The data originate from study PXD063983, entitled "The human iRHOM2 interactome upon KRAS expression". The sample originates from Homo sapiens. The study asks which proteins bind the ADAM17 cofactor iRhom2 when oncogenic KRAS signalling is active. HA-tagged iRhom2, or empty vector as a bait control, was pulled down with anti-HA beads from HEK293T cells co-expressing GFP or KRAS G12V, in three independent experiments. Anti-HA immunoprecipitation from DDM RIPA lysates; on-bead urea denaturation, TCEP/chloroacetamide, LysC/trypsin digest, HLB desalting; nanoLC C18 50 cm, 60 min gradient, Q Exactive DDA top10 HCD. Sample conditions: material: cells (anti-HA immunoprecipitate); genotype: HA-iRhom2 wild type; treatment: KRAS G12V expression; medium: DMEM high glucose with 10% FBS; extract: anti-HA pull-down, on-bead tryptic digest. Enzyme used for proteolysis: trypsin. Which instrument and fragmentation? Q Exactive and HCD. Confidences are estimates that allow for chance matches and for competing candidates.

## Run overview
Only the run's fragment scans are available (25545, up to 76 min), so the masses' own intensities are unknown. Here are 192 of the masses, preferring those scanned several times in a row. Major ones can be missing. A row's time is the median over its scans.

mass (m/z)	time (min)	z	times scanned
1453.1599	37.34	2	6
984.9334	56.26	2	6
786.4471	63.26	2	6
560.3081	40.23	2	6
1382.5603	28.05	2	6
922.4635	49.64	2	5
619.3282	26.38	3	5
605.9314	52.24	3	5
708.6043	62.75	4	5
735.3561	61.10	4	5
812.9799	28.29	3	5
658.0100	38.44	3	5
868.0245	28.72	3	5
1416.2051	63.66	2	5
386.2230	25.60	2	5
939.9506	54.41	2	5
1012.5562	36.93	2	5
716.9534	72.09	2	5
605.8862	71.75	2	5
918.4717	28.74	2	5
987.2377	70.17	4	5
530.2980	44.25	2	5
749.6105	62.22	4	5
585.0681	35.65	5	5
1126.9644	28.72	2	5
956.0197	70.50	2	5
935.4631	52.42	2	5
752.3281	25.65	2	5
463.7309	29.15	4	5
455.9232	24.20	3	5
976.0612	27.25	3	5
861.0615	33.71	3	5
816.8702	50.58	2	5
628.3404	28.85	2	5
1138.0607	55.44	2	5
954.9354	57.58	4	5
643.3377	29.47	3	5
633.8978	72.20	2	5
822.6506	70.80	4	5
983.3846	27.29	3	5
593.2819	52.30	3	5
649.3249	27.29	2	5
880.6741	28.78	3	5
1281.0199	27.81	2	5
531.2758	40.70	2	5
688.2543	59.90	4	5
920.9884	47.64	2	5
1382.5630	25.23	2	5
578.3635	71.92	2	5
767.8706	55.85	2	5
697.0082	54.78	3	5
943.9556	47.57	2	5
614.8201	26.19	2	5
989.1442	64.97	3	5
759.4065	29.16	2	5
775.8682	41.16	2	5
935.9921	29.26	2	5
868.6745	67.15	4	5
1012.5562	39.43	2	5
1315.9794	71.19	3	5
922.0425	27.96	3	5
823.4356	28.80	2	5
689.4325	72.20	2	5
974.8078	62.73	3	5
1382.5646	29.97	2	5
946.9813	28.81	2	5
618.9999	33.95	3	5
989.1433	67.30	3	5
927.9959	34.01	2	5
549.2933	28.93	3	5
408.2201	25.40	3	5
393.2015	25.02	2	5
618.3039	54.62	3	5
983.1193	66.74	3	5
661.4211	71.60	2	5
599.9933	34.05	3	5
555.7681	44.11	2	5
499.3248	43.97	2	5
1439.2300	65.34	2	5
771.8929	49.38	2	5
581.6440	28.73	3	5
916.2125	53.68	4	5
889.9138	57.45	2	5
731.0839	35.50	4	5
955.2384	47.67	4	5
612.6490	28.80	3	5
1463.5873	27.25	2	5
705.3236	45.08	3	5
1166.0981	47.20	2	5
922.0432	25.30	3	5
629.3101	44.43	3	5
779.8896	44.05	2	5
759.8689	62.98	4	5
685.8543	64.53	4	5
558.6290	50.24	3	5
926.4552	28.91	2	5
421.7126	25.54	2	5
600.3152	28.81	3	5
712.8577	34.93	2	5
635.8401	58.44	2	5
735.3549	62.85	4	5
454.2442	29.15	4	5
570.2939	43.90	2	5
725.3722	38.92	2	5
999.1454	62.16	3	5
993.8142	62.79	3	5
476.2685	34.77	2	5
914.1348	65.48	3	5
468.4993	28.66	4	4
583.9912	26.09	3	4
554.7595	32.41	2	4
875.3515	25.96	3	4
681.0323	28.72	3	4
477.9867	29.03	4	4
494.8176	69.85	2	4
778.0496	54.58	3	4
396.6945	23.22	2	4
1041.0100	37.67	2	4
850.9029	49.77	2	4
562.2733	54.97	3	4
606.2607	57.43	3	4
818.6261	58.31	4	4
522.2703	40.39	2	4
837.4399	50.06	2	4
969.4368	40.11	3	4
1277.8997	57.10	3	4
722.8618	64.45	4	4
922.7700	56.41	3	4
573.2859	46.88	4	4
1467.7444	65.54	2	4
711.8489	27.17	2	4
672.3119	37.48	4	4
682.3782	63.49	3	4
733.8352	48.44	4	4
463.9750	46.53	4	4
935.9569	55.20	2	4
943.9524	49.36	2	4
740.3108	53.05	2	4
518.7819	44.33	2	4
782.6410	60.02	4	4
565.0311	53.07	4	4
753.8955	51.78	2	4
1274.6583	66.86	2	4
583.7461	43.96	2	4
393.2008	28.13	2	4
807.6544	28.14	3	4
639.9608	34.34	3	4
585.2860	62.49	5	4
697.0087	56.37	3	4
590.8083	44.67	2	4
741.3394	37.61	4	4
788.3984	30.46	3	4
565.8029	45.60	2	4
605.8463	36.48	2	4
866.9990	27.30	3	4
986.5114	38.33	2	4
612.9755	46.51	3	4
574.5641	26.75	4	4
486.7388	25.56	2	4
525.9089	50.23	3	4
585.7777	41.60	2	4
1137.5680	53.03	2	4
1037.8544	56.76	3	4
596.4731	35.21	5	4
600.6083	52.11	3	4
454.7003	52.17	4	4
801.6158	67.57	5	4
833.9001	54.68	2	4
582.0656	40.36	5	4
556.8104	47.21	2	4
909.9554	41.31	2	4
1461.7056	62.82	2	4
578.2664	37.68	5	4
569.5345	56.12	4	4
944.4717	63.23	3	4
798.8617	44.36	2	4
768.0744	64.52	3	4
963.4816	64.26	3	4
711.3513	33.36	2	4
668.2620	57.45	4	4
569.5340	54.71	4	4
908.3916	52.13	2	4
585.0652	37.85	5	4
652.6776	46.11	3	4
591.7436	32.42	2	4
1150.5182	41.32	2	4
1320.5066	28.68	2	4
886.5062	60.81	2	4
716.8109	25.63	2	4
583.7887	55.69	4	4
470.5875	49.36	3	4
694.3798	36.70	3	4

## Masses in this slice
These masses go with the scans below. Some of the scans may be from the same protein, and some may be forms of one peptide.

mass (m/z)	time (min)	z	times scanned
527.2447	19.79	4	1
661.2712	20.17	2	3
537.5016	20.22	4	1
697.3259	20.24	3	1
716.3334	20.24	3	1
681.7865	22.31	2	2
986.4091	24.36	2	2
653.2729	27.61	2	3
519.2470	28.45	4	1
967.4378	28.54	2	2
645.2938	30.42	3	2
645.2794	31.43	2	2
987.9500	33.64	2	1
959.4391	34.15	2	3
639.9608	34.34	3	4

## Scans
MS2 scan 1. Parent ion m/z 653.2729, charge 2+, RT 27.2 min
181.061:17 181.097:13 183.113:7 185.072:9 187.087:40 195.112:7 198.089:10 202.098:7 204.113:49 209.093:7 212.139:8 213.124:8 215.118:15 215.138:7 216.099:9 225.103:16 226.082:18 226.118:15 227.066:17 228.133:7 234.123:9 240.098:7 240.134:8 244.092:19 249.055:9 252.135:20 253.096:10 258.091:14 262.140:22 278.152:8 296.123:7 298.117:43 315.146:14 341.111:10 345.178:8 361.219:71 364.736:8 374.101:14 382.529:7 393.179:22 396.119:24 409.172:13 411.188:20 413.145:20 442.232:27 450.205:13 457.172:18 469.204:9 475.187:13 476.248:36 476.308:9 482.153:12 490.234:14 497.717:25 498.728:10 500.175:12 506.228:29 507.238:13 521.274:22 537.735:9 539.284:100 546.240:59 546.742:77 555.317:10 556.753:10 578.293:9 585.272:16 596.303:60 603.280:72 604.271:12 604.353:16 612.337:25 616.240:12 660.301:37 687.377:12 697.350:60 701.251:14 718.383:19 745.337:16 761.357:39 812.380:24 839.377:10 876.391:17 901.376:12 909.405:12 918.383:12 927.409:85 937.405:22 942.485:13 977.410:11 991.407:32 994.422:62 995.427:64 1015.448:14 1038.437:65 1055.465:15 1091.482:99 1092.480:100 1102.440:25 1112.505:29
Top hit: WQDDTGPPM(+15.99)DK
How sure: 99%
From: Inactive rhomboid protein 2 (RHBDF2, Q6PJF5)
Marked peaks: 262.140 y2, 298.117 b2-17, 315.146 b2, 345.178 y3-64, 409.172 y3, 413.145 b3-17, 442.232 y4-64, 506.228 y4, 539.284 y5-64, 585.272 y5-18, 596.303 y6-64, 603.280 y5, 660.301 y6, 697.350 y7-64, 761.357 y7, 812.380 y8-64, 876.391 y8, 927.409 y9-64, 991.407 y9, 1055.465 y10-64, 1102.440 y10-17

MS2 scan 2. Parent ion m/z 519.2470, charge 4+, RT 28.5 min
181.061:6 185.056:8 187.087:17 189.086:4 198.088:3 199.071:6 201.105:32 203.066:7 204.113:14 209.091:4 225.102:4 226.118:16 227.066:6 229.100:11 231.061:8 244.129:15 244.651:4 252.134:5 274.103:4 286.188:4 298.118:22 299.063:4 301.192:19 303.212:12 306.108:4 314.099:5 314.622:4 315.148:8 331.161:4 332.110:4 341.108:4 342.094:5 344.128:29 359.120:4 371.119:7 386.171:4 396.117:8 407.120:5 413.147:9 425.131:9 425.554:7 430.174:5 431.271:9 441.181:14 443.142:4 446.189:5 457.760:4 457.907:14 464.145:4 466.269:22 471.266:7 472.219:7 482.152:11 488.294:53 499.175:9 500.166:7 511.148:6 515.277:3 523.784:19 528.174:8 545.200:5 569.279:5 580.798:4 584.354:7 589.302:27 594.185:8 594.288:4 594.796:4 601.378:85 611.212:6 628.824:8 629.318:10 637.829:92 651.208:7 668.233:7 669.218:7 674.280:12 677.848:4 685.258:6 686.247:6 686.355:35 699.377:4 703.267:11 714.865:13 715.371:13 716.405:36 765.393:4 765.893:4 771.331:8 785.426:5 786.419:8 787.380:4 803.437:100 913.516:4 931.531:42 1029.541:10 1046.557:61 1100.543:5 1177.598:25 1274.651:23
Compared with scan 1, this peptide measures about 768.43 Da heavier. The peaks in common include that scan's b2. Shifted by that mass: scan 1's y3 to 1177.598 (y10 here), y4 to 1274.651 (y11 here).
Top hit: WQDDTGPPMDKSDLGQKR
How sure: 99%
From: Inactive rhomboid protein 2 (RHBDF2, Q6PJF5)
Marked peaks: 185.056 int SD-18, 201.105 int PM-28, 203.066 int SD, 229.100 int PM, 231.061 int DD, 244.129 int DK, 244.651 y4^2, 252.134 int GPP, 274.103 int DTG, 286.188 y2-17, 298.118 b2-17, 301.192 y5^2, 303.212 y2, 314.099 int DDT-18, 315.148 b2, 331.161 int DKS, 332.110 int DDT, 344.128 int PMD, 359.120 int QDD, 413.147 b3-17, 425.554 y11^3, 430.174 b3, 431.271 y3, 441.181 int PPMD, 446.189 int DKSD, 457.760 y8-17^2, 457.907 y12^3, 466.269 y8^2, 471.266 y4-17, 472.219 int PMDK, 488.294 y4, 523.784 y9^2, 528.174 b4-17, 545.200 b4, 584.354 y5-17, 589.302 y10^2, 601.378 y5, 628.824 y11-18^2, 629.318 y11-17^2, 637.829 y11^2, 674.280 int PMDKSD, 677.848 y12-17^2, 685.258 b6-18, 686.247 b6-17, 686.355 y12^2, 699.377 y6-17, 703.267 b6, 714.865 y13^2, 715.371 y13^2+i, 716.405 y6, 765.393 y14^2, 765.893 y14^2+i, 785.426 y7-18, 803.437 y7, 913.516 y8-18, 931.531 y8, 1029.541 y9-17, 1046.557 y9, 1177.598 y10, 1274.651 y11

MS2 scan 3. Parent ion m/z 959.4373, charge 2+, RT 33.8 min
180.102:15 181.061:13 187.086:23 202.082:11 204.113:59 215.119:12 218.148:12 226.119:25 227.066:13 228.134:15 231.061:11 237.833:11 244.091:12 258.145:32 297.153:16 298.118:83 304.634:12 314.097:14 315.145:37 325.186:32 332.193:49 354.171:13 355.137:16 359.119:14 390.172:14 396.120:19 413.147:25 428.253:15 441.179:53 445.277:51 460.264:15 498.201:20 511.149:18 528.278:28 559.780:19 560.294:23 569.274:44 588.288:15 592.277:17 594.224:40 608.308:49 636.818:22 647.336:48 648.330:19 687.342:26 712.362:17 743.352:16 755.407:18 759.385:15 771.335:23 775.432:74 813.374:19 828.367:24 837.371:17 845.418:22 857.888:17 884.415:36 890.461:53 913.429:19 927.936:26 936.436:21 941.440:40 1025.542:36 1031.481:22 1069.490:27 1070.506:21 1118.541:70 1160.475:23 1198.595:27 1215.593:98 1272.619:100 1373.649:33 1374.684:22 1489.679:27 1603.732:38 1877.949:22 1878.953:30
Compared with scan 2, this peptide measures about 156.10 Da lighter. The peaks in common include scan 2's b2. Moved by the same mass: scan 2's y4 to 332.193 (y3 here), y5 to 445.277 (y4 here), y6 to 560.294 (y5 here), y7 to 647.336 (y6 here), y8 to 775.432 (y7 here).
Top hit: WQDDTGPPMDKSDLGQK
How sure: 99%
From: Inactive rhomboid protein 2 (RHBDF2, Q6PJF5)
Marked peaks: 231.061 int DD, 244.091 int QD, 258.145 y2-17, 298.118 b2-17, 315.145 b2, 332.193 y3, 359.119 int QDD, 413.147 b3-17, 428.253 y4-17, 441.179 int PPMD, 445.277 y4, 559.780 y10^2, 560.294 y5, 569.274 int PPMDK, 608.308 y11^2, 636.818 y12^2, 647.336 y6, 687.342 y13^2, 775.432 y7, 857.888 y16-17^2, 890.461 y8, 1118.541 y10, 1198.595 y11-17, 1215.593 y11, 1272.619 y12, 1603.732 y15

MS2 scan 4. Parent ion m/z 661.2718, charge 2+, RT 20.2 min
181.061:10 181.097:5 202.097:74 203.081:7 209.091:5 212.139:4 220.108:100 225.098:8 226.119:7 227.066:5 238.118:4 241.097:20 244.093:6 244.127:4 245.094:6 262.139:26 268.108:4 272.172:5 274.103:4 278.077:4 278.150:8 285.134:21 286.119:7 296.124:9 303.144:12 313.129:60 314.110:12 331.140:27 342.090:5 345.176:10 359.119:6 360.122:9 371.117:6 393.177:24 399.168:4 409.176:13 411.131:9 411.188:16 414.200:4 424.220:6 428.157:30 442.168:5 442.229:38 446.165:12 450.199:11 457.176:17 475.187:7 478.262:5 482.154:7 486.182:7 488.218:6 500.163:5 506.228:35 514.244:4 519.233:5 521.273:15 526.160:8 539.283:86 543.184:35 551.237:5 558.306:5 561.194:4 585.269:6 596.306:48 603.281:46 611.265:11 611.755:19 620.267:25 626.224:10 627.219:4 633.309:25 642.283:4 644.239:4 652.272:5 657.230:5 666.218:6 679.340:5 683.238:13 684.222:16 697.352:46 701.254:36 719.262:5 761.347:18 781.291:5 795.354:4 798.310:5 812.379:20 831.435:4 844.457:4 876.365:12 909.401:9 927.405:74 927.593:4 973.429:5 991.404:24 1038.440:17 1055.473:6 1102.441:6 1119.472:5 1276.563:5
Against scan 1, this peptide measures about 16.00 Da heavier. Shared peaks include scan 1's y2, y3, y4, y5, y7 and y9. Moved by the same mass: that scan's b2 to 331.140.
Top hit: W(+15.99)QDDTGPPM(+15.99)DK
How sure: 85%
From: Inactive rhomboid protein 2 (RHBDF2, Q6PJF5)
Marked peaks: 244.127 y2-18, 262.139 y2, 274.103 int DTG, 303.144 a2, 313.129 b2-18, 314.110 b2-17, 331.140 b2, 345.176 y3-64, 359.119 int QDD, 360.122 int PM(+15.99)D, 399.168 int GPPM(+15.99), 409.176 y3, 428.157 b3-18, 442.229 y4-64, 446.165 b3, 457.176 int PPM(+15.99)D, 488.218 y4-18, 506.228 y4, 539.283 y5-64, 543.184 b4-18, 561.194 b4, 585.269 y5-18, 596.306 y6-64, 603.281 y5, 652.272 precursor-18^2, 697.352 y7-64, 701.254 b6-18, 719.262 b6, 761.347 y7, 798.310 b7-18, 812.379 y8-64, 927.405 y9-64, 991.404 y9, 1102.441 y10-17, 1119.472 y10

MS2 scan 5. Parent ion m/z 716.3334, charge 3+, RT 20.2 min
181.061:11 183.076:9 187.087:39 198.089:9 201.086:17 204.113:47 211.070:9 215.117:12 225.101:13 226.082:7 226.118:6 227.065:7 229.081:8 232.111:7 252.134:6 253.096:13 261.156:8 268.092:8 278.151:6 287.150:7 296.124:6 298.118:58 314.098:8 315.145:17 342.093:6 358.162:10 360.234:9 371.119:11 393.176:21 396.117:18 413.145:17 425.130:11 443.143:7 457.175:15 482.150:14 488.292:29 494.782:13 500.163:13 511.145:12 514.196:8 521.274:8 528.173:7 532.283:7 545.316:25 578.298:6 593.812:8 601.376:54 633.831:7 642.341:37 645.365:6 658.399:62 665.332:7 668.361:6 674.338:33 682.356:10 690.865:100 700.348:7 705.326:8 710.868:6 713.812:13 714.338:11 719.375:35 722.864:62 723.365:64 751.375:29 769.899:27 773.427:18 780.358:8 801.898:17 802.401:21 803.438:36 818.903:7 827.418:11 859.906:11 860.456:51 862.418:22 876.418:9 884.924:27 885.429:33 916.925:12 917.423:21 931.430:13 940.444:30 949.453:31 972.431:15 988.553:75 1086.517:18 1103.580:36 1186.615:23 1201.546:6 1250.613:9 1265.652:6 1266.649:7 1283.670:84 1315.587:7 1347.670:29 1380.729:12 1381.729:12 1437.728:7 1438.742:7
Relative to scan 2, this peptide measures about 73.02 Da heavier. Recurring here: that scan's b2. Shifted by that mass, divided by the ion's charge: scan 2's y10 to 1250.613, y11 to 1347.670, y11^2 to 674.338, y12^2 to 722.864, y13^2 to 751.375.
Top hit: WQDDTGPPM(+15.99)DKSDLGQK(+57.02)R
How sure: 70%
From: Inactive rhomboid protein 2 (RHBDF2, Q6PJF5), if the peptide is right
Marked peaks: 252.134 int GPP, 287.150 a2, 298.118 b2-17, 315.145 b2, 360.234 y2, 413.145 b3-17, 457.175 int PPM(+15.99)D, 488.292 y3, 494.782 y8^2, 528.173 b4-17, 545.316 y4, 642.341 y11-64^2, 658.399 y5, 665.332 y11-18^2, 674.338 y11^2, 690.865 y12-64^2, 719.375 y13-64^2, 722.864 y12^2, 723.365 y12^2+i, 751.375 y13^2, 769.899 y14-64^2, 773.427 y6, 801.898 y14^2, 802.401 y14^2+i, 860.456 y7, 884.924 y16-64^2, 885.429 y16-64^2+i, 916.925 y16^2, 917.423 y16^2+i, 988.553 y8, 1103.580 y9, 1186.615 y10-64, 1250.613 y10, 1283.670 y11-64, 1347.670 y11, 1380.729 y12-64, 1381.729 y12-64+i

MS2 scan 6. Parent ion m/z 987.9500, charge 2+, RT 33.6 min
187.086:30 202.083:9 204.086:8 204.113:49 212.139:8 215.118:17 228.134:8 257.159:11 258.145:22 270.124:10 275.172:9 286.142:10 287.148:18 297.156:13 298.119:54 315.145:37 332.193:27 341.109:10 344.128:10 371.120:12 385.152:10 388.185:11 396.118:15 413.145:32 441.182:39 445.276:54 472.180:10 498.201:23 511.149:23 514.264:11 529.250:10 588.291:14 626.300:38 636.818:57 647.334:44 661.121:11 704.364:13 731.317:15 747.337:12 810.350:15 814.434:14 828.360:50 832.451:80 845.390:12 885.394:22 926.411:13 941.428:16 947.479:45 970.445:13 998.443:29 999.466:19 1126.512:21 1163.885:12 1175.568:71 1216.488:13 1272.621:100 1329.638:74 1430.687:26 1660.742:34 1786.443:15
Compared with scan 3, this peptide measures about 57.03 Da heavier. The peaks in common include scan 3's b2, y3, y4 and y6. Moved by the same mass, divided by the ion's charge: scan 3's y7 to 832.451, y8 to 947.479, y10 to 1175.568, y10^2 to 588.291, y11 to 1272.621.
Top hit: WQDDTGPPMDK(+57.02)SDLGQK
How sure: 70%
From: Inactive rhomboid protein 2 (RHBDF2, Q6PJF5), if the peptide is right
Marked peaks: 257.159 y2-18, 258.145 y2-17, 275.172 y2, 286.142 int DLG, 287.148 a2, 298.119 b2-17, 315.145 b2, 332.193 y3, 344.128 int PMD, 388.185 int DK(+57.02)S, 413.145 b3-17, 441.182 int PPMD, 445.276 y4, 588.291 y10^2, 636.818 y11^2, 647.334 y6, 814.434 y7-18, 832.451 y7, 947.479 y8, 1175.568 y10, 1272.621 y11, 1329.638 y12, 1430.687 y13, 1660.742 y15

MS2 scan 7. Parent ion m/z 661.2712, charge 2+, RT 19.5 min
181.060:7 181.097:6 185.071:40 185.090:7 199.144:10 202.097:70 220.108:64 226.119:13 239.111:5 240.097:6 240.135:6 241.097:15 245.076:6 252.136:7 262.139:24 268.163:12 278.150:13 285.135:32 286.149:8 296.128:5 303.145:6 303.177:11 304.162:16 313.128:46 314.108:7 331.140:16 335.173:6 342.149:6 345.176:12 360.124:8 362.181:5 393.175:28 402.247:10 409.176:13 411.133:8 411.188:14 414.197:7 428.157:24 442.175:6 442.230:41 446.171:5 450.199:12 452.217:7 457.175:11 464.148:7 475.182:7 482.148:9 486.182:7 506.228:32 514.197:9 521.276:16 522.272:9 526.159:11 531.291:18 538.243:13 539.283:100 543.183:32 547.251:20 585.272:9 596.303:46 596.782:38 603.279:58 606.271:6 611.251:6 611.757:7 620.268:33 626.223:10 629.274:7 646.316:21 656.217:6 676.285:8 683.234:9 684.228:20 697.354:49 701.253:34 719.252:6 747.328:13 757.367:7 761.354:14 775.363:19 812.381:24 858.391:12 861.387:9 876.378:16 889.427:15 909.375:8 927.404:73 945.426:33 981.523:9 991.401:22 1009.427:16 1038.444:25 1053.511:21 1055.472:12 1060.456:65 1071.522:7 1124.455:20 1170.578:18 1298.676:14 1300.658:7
Same precursor as scan 4. Shared peaks include that scan's b3, b6, y2, y3, y4, y5, y7 and y9.
Top hit: W(+15.99)QDDTGPPM(+15.99)DK
How sure: 70%
From: Inactive rhomboid protein 2 (RHBDF2, Q6PJF5), if the peptide is right
Marked peaks: 262.139 y2, 303.145 a2, 313.128 b2-18, 314.108 b2-17, 331.140 b2, 345.176 y3-64, 409.176 y3, 428.157 b3-18, 442.230 y4-64, 446.171 b3, 506.228 y4, 539.283 y5-64, 543.183 b4-18, 585.272 y5-18, 596.303 y6-64, 603.279 y5, 629.274 precursor-64^2, 697.354 y7-64, 701.253 b6-18, 719.252 b6, 761.354 y7, 812.381 y8-64, 876.378 y8, 927.404 y9-64, 991.401 y9, 1055.472 y10-64

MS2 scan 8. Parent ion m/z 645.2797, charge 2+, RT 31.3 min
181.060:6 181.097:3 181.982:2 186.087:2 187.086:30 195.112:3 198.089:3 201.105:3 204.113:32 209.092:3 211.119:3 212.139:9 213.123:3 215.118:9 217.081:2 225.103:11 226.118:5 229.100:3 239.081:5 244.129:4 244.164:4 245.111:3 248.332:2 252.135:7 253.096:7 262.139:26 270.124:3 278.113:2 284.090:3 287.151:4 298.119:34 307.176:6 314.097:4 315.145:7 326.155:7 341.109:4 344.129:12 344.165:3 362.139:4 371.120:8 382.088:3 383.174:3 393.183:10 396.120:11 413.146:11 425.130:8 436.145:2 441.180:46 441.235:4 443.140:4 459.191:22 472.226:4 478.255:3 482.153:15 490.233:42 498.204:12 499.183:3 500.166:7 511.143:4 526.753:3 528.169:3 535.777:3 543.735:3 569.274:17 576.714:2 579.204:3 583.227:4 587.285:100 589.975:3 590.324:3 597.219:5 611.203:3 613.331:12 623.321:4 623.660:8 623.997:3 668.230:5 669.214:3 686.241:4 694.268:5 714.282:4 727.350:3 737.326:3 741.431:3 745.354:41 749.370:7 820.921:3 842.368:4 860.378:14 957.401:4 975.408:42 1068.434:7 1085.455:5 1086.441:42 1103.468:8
Against scan 1, the neutral mass is about 15.99 Da lighter. Recurring here: scan 1's b2 and y2. Moved by the same mass: that scan's y3 to 393.183, y4 to 490.233, y5 to 587.285, y7 to 745.354, y9 to 975.408.
Top hit: WQDDTGPPMDK
How sure: 99%
From: Inactive rhomboid protein 2 (RHBDF2, Q6PJF5)
Marked peaks: 195.112 int PP, 201.105 int PM-28, 217.081 int DT, 229.100 int PM, 244.129 y2-18, 245.111 y2-17, 252.135 int GPP, 262.139 y2, 287.151 a2, 298.119 b2-17, 315.145 b2, 326.155 int PPM, 344.129 int PMD, 383.174 int GPPM, 393.183 y3, 413.146 b3-17, 441.180 int PPMD, 472.226 y4-18, 490.233 y4, 528.169 b4-17, 569.274 y5-18, 587.285 y5, 686.241 b6-17, 727.350 y7-18, 745.354 y7, 842.368 y8-18, 860.378 y8, 957.401 y9-18, 975.408 y9, 1085.455 y10-18, 1086.441 y10-17, 1103.468 y10

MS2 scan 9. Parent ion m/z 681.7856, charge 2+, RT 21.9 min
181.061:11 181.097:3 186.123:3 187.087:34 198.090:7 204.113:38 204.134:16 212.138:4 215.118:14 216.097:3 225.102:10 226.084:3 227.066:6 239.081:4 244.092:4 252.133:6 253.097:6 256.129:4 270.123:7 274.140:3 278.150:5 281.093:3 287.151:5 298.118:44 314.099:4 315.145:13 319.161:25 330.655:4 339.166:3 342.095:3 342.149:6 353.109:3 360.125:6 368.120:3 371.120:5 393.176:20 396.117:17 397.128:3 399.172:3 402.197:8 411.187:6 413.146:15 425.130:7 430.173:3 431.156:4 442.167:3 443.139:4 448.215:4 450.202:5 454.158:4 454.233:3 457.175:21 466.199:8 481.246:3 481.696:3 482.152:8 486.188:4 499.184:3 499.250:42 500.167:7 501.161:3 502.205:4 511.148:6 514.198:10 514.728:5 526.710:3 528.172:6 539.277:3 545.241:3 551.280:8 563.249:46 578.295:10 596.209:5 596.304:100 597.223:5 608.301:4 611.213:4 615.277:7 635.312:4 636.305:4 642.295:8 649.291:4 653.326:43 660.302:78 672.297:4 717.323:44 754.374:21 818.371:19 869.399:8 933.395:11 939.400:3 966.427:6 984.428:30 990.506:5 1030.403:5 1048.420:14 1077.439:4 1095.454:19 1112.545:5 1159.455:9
Compared with scan 1, this peptide measures about 57.03 Da heavier. Shared peaks include scan 1's b2. Shifted by that mass: that scan's y2 to 319.161, y3 to 466.199, y4 to 563.249, y5 to 660.302, y6 to 717.323.
Top hit: WQDDTGPPM(+15.99)DK(+57.02)
How sure: 70%
Other candidates: WQDDTGPPM(+15.99)D(+57.02)K, 5%
From: Inactive rhomboid protein 2 (RHBDF2, Q6PJF5), if the peptide is right
Marked peaks under the best match: 186.123 y1-18, 204.134 y1, 252.133 int GPP, 256.129 int TGP, 287.151 a2, 298.118 b2-17, 315.145 b2, 319.161 y2, 330.655 y5^2, 342.149 int PPM(+15.99), 360.125 int PM(+15.99)D, 399.172 int GPPM(+15.99), 402.197 y3-64, 413.146 b3-17, 430.173 b3, 457.175 int PPM(+15.99)D, 466.199 y3, 499.250 y4-64, 528.172 b4-17, 545.241 y4-18, 563.249 y4, 596.304 y5-64, 642.295 y5-18, 653.326 y6-64, 660.302 y5, 717.323 y6, 754.374 y7-64, 818.371 y7, 869.399 y8-64, 933.395 y8, 984.428 y9-64, 1030.403 y9-18, 1048.420 y9

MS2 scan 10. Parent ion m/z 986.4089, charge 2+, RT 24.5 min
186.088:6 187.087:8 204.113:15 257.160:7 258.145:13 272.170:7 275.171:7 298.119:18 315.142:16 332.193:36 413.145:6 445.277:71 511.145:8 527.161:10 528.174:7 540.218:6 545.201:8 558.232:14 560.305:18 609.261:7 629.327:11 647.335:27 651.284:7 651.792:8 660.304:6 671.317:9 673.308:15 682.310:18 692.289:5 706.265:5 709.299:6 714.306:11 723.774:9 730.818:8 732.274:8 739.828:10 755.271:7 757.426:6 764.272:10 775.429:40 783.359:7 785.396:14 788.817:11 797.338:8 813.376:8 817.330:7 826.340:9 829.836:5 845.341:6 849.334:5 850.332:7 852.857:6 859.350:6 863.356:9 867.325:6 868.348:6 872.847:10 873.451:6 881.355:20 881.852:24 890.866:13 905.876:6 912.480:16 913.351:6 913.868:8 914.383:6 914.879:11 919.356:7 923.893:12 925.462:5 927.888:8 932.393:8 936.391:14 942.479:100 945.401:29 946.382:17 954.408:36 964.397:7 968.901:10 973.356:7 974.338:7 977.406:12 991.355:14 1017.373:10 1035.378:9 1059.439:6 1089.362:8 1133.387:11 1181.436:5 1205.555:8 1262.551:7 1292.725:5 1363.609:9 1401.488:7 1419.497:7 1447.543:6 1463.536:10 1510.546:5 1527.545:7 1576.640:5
Relative to scan 3, the neutral mass is about 53.94 Da heavier. Recurring here: that scan's b2, y3, y4, y5, y6 and y7. Shifted by that mass, divided by the ion's charge: that scan's y13^2 to 714.306.
Top hit: WQDDTGPPM(+15.99)DKSDLGQK + a calcium ion in place of two protons (+37.947 Da) (site open)
How sure: 70%
Other candidates: WQDDTGP(+15.99)PMDKSDLGQK with a calcium ion in place of two protons (+37.947 Da) (unlocalised), 10%; WQDDTGPP(+15.99)MDKSDLGQK + a calcium ion in place of two protons (+37.947 Da) (site open), 10%
From: Inactive rhomboid protein 2 (RHBDF2, Q6PJF5)
Marked peaks under the best match: 257.160 y2-18, 258.145 y2-17, 275.171 y2, 298.119 b2-17, 315.142 b2, 332.193 y3, 413.145 b3-17, 445.277 y4, 528.174 b4-17, 545.201 b4, 560.305 y5, 629.327 y6-18, 647.335 y6, 682.310 y13-64^2, 714.306 y13^2, 755.271 b13-18^2, 757.426 y7-18, 764.272 b13^2, 775.429 y7, 849.334 b15^2, 913.351 b16^2, 954.408 precursor-64^2, 977.406 precursor-18^2, 1133.387 b10-64, 1363.609 y13-64, 1463.536 b13-64, 1527.545 b13

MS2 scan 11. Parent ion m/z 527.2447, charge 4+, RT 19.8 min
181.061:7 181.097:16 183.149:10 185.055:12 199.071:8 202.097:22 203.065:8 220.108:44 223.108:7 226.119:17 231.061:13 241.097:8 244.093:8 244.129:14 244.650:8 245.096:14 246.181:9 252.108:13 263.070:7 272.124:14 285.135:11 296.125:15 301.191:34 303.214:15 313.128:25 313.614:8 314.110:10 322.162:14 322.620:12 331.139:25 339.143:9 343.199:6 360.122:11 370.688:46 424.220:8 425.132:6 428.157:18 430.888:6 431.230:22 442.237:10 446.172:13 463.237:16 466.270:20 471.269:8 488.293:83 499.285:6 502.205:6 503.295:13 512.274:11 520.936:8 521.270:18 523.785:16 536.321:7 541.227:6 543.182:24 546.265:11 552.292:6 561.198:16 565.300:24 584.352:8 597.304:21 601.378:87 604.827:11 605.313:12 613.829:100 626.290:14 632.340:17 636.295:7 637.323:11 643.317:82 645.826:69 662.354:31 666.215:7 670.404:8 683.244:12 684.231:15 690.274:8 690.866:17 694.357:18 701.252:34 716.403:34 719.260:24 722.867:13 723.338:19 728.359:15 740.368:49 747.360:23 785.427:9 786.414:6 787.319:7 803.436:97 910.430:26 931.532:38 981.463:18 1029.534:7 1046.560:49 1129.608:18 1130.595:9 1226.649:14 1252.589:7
Against scan 2, this peptide measures about 31.99 Da heavier. Recurring here: that scan's y5, y5^2, y6, y7, y8, y8^2, y9 and y9^2.
Top hit: W(+15.99)QDDTGPPM(+15.99)DKSDLGQKR
How sure: 70%
From: Inactive rhomboid protein 2 (RHBDF2, Q6PJF5), if the peptide is right
Marked peaks: 185.055 int SD-18, 203.065 int SD, 231.061 int DD, 244.093 int QD, 244.129 int DK, 244.650 y4^2, 245.096 int PM(+15.99), 263.070 int M(+15.99)D, 301.191 y5^2, 303.214 y2, 313.128 b2-18, 314.110 b2-17, 331.139 b2, 360.122 int PM(+15.99)D, 428.157 b3-18, 430.888 y11^3, 446.172 b3, 463.237 y12^3, 466.270 y8^2, 471.269 y4-17, 488.293 y4, 523.785 y9^2, 543.182 b4-18, 561.198 b4, 565.300 y10-64^2, 584.352 y5-17, 597.304 y10^2, 601.378 y5, 613.829 y11-64^2, 637.323 y11-17^2, 645.826 y11^2, 662.354 y12-64^2, 690.274 int PM(+15.99)DKSD, 690.866 y13-64^2, 694.357 y12^2, 701.252 b6-18, 716.403 y6, 719.260 b6, 722.867 y13^2, 785.427 y7-18, 786.414 y7-17, 803.436 y7, 931.532 y8, 1029.534 y9-17, 1046.560 y9, 1226.649 y11-64

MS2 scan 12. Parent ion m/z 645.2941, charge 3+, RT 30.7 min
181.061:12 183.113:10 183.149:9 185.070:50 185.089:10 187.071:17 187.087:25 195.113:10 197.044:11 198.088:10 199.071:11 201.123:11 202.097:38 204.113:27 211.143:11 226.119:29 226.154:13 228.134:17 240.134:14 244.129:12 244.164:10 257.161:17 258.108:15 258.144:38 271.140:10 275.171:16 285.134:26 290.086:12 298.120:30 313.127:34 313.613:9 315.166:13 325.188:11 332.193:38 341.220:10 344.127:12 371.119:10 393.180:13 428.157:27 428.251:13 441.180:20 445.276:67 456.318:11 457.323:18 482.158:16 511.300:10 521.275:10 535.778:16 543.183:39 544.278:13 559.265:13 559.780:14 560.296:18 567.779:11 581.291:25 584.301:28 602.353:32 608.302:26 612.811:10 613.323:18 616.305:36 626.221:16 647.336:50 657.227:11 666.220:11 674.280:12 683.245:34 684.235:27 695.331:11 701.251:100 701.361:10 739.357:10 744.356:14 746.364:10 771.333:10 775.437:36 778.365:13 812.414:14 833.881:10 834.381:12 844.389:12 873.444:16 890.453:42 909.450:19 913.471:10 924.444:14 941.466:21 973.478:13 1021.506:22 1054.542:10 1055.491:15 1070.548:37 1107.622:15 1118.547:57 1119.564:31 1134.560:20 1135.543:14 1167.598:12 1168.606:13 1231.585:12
Compared with scan 3, the neutral mass is about 16.00 Da heavier. The peaks in common include scan 3's y3, y4, y5, y6, y7 and y8. Shifted by that mass, divided by the ion's charge: scan 3's y10 to 1134.560, y10^2 to 567.779, y11 to 1231.585, y11^2 to 616.305, y13^2 to 695.331.
Top hit: WQDDTGPPM(+15.99)DKSDLGQK
How sure: 98%
From: Inactive rhomboid protein 2 (RHBDF2, Q6PJF5)
Marked peaks: 257.161 y2-18, 258.144 y2-17, 275.171 y2, 298.120 b2-17, 315.166 y3-17, 332.193 y3, 428.251 y4-17, 445.276 y4, 535.778 y10-64^2, 559.265 y10-17^2, 560.296 y5, 567.779 y10^2, 584.301 y11-64^2, 616.305 y11^2, 647.336 y6, 695.331 y13^2, 775.437 y7, 873.444 y8-17, 890.453 y8, 1070.548 y10-64, 1134.560 y10, 1167.598 y11-64, 1168.606 y11-64+i, 1231.585 y11

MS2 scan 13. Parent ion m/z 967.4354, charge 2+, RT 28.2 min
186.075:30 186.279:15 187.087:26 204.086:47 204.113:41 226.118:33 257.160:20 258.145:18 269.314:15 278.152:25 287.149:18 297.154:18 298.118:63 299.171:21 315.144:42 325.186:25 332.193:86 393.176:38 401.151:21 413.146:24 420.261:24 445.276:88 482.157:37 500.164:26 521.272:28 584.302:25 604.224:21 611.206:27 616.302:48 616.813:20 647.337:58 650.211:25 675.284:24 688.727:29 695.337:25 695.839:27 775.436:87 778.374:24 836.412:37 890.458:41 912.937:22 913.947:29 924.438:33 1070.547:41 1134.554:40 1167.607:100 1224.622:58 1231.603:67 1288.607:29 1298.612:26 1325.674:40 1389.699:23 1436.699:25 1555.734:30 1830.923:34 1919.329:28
The same neutral mass as scan 12, at another charge, but 3 min earlier. Recurring here: that scan's y4, y6, y7, y8, y10, y11, y11^2 and y13^2.
Top hit: WQDDTGPPM(+15.99)DKSDLGQK
How sure: 99%
From: Inactive rhomboid protein 2 (RHBDF2, Q6PJF5)
Marked peaks: 257.160 y2-18, 258.145 y2-17, 287.149 a2, 298.118 b2-17, 299.171 int LGQ, 315.144 b2, 332.193 y3, 413.146 b3-17, 445.276 y4, 584.302 y11-64^2, 616.302 y11^2, 647.337 y6, 695.337 y13^2, 695.839 y13^2+i, 775.436 y7, 890.458 y8, 1070.547 y10-64, 1134.554 y10, 1167.607 y11-64, 1224.622 y12-64, 1231.603 y11, 1288.607 y12, 1325.674 y13-64

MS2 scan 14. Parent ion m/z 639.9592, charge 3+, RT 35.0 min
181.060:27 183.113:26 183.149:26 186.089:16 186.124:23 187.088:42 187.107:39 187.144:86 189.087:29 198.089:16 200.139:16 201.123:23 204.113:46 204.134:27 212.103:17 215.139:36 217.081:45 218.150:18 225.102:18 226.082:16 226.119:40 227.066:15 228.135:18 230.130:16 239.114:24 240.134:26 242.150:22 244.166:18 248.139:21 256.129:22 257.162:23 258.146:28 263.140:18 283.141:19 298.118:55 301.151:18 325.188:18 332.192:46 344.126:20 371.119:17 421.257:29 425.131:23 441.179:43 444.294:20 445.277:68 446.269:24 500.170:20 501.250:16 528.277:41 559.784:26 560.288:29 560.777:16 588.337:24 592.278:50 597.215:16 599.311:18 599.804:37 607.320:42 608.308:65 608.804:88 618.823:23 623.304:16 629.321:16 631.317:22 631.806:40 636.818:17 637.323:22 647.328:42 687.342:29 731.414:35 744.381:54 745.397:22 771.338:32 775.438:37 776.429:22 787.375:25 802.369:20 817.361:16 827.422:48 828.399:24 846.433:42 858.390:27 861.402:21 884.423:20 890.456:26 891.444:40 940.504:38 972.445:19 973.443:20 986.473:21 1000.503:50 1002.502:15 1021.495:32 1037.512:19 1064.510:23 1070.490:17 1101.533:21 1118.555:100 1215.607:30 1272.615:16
Same neutral mass as scan 3, at another charge. Recurring here: scan 3's y8, y10, y10^2, y11, y11^2, y12, y12^2 and y13^2.
Top hit: WQDDTGPPMDKSDLGQK
How sure: 99%
From: Inactive rhomboid protein 2 (RHBDF2, Q6PJF5)
Marked peaks: 256.129 int TGP, 257.162 y2-18, 258.146 y2-17, 298.118 b2-17, 332.192 y3, 344.126 int PMD, 441.179 int PPMD, 445.277 y4, 559.784 y10^2, 560.288 y10^2+i, 599.311 y11-18^2, 599.804 y11-17^2, 608.308 y11^2, 608.804 y11^2+i, 629.321 y6-18, 636.818 y12^2, 637.323 y12^2+i, 647.328 y6, 687.342 y13^2, 775.438 y7, 802.369 y15^2, 890.456 y8, 1021.495 y9, 1101.533 y10-17, 1118.555 y10, 1215.607 y11, 1272.615 y12

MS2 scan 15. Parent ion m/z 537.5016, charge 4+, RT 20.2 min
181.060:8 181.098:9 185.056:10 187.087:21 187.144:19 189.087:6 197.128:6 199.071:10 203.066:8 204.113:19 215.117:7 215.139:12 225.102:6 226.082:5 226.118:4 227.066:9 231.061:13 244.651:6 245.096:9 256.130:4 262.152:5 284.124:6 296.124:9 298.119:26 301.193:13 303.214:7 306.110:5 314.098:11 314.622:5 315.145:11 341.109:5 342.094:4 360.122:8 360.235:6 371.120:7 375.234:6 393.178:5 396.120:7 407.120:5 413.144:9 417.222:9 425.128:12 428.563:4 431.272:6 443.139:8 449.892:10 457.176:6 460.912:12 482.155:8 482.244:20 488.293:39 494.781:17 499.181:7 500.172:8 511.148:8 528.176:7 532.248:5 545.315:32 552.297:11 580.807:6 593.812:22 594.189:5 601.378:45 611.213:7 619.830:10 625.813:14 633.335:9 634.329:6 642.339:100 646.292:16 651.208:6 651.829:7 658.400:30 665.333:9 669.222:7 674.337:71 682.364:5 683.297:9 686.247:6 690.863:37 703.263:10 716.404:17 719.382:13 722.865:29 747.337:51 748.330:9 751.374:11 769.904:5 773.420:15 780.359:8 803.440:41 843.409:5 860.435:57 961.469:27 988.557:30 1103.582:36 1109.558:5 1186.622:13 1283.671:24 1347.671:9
Against scan 2, the neutral mass is about 73.02 Da heavier. Shared peaks include scan 2's y2, y3, y4, y4^2, y5, y5^2, y6 and y7. Shifted by that mass, divided by the ion's charge: that scan's y10^2 to 625.813, y11 to 1347.671, y11^2 to 674.337, y11^3 to 449.892, y12^2 to 722.865.
Top hit: WQDDTGPPM(+15.99)DK(+57.02)SDLGQKR
How sure: 90%
From: Inactive rhomboid protein 2 (RHBDF2, Q6PJF5)
Marked peaks: 244.651 y4^2, 256.130 int TGP, 298.119 b2-17, 301.193 y5^2, 303.214 y2, 315.145 b2, 360.122 int PM(+15.99)D, 413.144 b3-17, 431.272 y3, 449.892 y11^3, 457.176 int PPM(+15.99)D, 482.244 y12^3, 488.293 y4, 494.781 y8^2, 528.176 b4-17, 552.297 y9^2, 593.812 y10-64^2, 601.378 y5, 625.813 y10^2, 642.339 y11-64^2, 665.333 y11-18^2, 674.337 y11^2, 686.247 b6-17, 690.863 y12-64^2, 703.263 b6, 716.404 y6, 722.865 y12^2, 751.374 y13^2, 803.440 y7, 988.557 y8, 1103.582 y9, 1186.622 y10-64, 1283.671 y11-64, 1347.671 y11

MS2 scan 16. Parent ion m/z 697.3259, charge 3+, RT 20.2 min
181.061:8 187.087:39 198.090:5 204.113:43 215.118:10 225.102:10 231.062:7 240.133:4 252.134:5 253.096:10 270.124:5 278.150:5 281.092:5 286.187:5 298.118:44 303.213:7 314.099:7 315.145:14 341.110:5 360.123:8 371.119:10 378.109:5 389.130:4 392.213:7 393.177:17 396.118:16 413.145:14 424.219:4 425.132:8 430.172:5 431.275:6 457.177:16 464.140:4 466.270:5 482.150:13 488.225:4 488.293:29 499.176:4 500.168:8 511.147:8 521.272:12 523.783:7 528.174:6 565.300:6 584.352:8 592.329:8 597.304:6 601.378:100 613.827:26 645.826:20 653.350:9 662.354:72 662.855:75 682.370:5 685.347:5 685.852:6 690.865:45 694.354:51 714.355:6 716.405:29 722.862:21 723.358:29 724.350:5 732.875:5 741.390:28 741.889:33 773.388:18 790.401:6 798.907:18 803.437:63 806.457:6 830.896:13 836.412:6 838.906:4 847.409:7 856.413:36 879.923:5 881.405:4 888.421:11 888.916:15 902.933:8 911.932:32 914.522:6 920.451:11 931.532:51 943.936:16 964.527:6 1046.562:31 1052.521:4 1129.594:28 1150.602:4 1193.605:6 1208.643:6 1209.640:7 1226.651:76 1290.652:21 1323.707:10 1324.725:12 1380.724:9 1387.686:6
Relative to scan 15, this peptide measures about 57.02 Da lighter. Recurring here: scan 15's b2, y2, y3, y4, y5, y6 and y7. Moved by the same mass, divided by the ion's charge: that scan's y8 to 931.532, y8^2 to 466.270, y9 to 1046.562, y9^2 to 523.783, y10^2 to 597.304.
Top hit: WQDDTGPPM(+15.99)DKSDLGQKR
How sure: 99%
From: Inactive rhomboid protein 2 (RHBDF2, Q6PJF5)
Marked peaks: 252.134 int GPP, 286.187 y2-17, 298.118 b2-17, 303.213 y2, 315.145 b2, 360.123 int PM(+15.99)D, 389.130 int DDTG, 413.145 b3-17, 430.172 b3, 431.275 y3, 457.177 int PPM(+15.99)D, 466.270 y8^2, 488.293 y4, 523.783 y9^2, 528.174 b4-17, 565.300 y10-64^2, 584.352 y5-17, 597.304 y10^2, 601.378 y5, 613.827 y11-64^2, 645.826 y11^2, 662.354 y12-64^2, 662.855 y12-64^2+i, 685.347 y12-18^2, 685.852 y12-18^2+i, 690.865 y13-64^2, 694.354 y12^2, 714.355 y13-17^2, 716.405 y6, 722.862 y13^2, 723.358 y13^2+i, 741.390 y14-64^2, 741.889 y14-64^2+i, 773.388 y14^2, 798.907 y15-64^2, 803.437 y7, 830.896 y15^2, 856.413 y16-64^2, 888.421 y16^2, 888.916 y16^2+i, 931.532 y8, 943.936 y17-17^2, 1046.562 y9, 1129.594 y10-64, 1193.605 y10, 1226.651 y11-64, 1290.652 y11, 1323.707 y12-64, 1380.724 y13-64, 1387.686 y12

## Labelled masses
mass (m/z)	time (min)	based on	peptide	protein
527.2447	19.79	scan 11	W(+15.99)QDDTGPPM(+15.99)DKSDLGQKR (uncertain)	RHBDF2, if the peptide is right
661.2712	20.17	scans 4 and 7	W(+15.99)QDDTGPPM(+15.99)DK	RHBDF2
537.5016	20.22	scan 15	WQDDTGPPM(+15.99)DK(+57.02)SDLGQKR	RHBDF2
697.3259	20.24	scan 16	WQDDTGPPM(+15.99)DKSDLGQKR	RHBDF2
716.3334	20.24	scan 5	WQDDTGPPM(+15.99)DKSDLGQK(+57.02)R (uncertain)	RHBDF2, if the peptide is right
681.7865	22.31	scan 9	WQDDTGPPM(+15.99)DK(+57.02) (uncertain)	RHBDF2, if the peptide is right
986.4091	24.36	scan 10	WQDDTGPPM(+15.99)DKSDLGQK plus a calcium ion in place of two protons (+37.947 Da), site not determined (site uncertain)	RHBDF2
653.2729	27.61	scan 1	WQDDTGPPM(+15.99)DK	RHBDF2
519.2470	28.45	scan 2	WQDDTGPPMDKSDLGQKR	RHBDF2
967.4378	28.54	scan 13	WQDDTGPPM(+15.99)DKSDLGQK	RHBDF2
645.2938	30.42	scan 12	WQDDTGPPM(+15.99)DKSDLGQK	RHBDF2
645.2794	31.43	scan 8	WQDDTGPPMDK	RHBDF2
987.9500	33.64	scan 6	WQDDTGPPMDK(+57.02)SDLGQK (uncertain)	RHBDF2, if the peptide is right
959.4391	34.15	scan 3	WQDDTGPPMDKSDLGQK	RHBDF2
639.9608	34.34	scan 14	WQDDTGPPMDKSDLGQK	RHBDF2

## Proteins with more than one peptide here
- Scans 1, 2, 3, 4, 8, 10, 12, 13, 14, 15 and 16: 3 peptides of Inactive rhomboid protein 2 (RHBDF2, Q6PJF5). These scans cover residues 526-543 of its 856 residues. Scans 5, 6, 7, 9 and 11 may belong here too.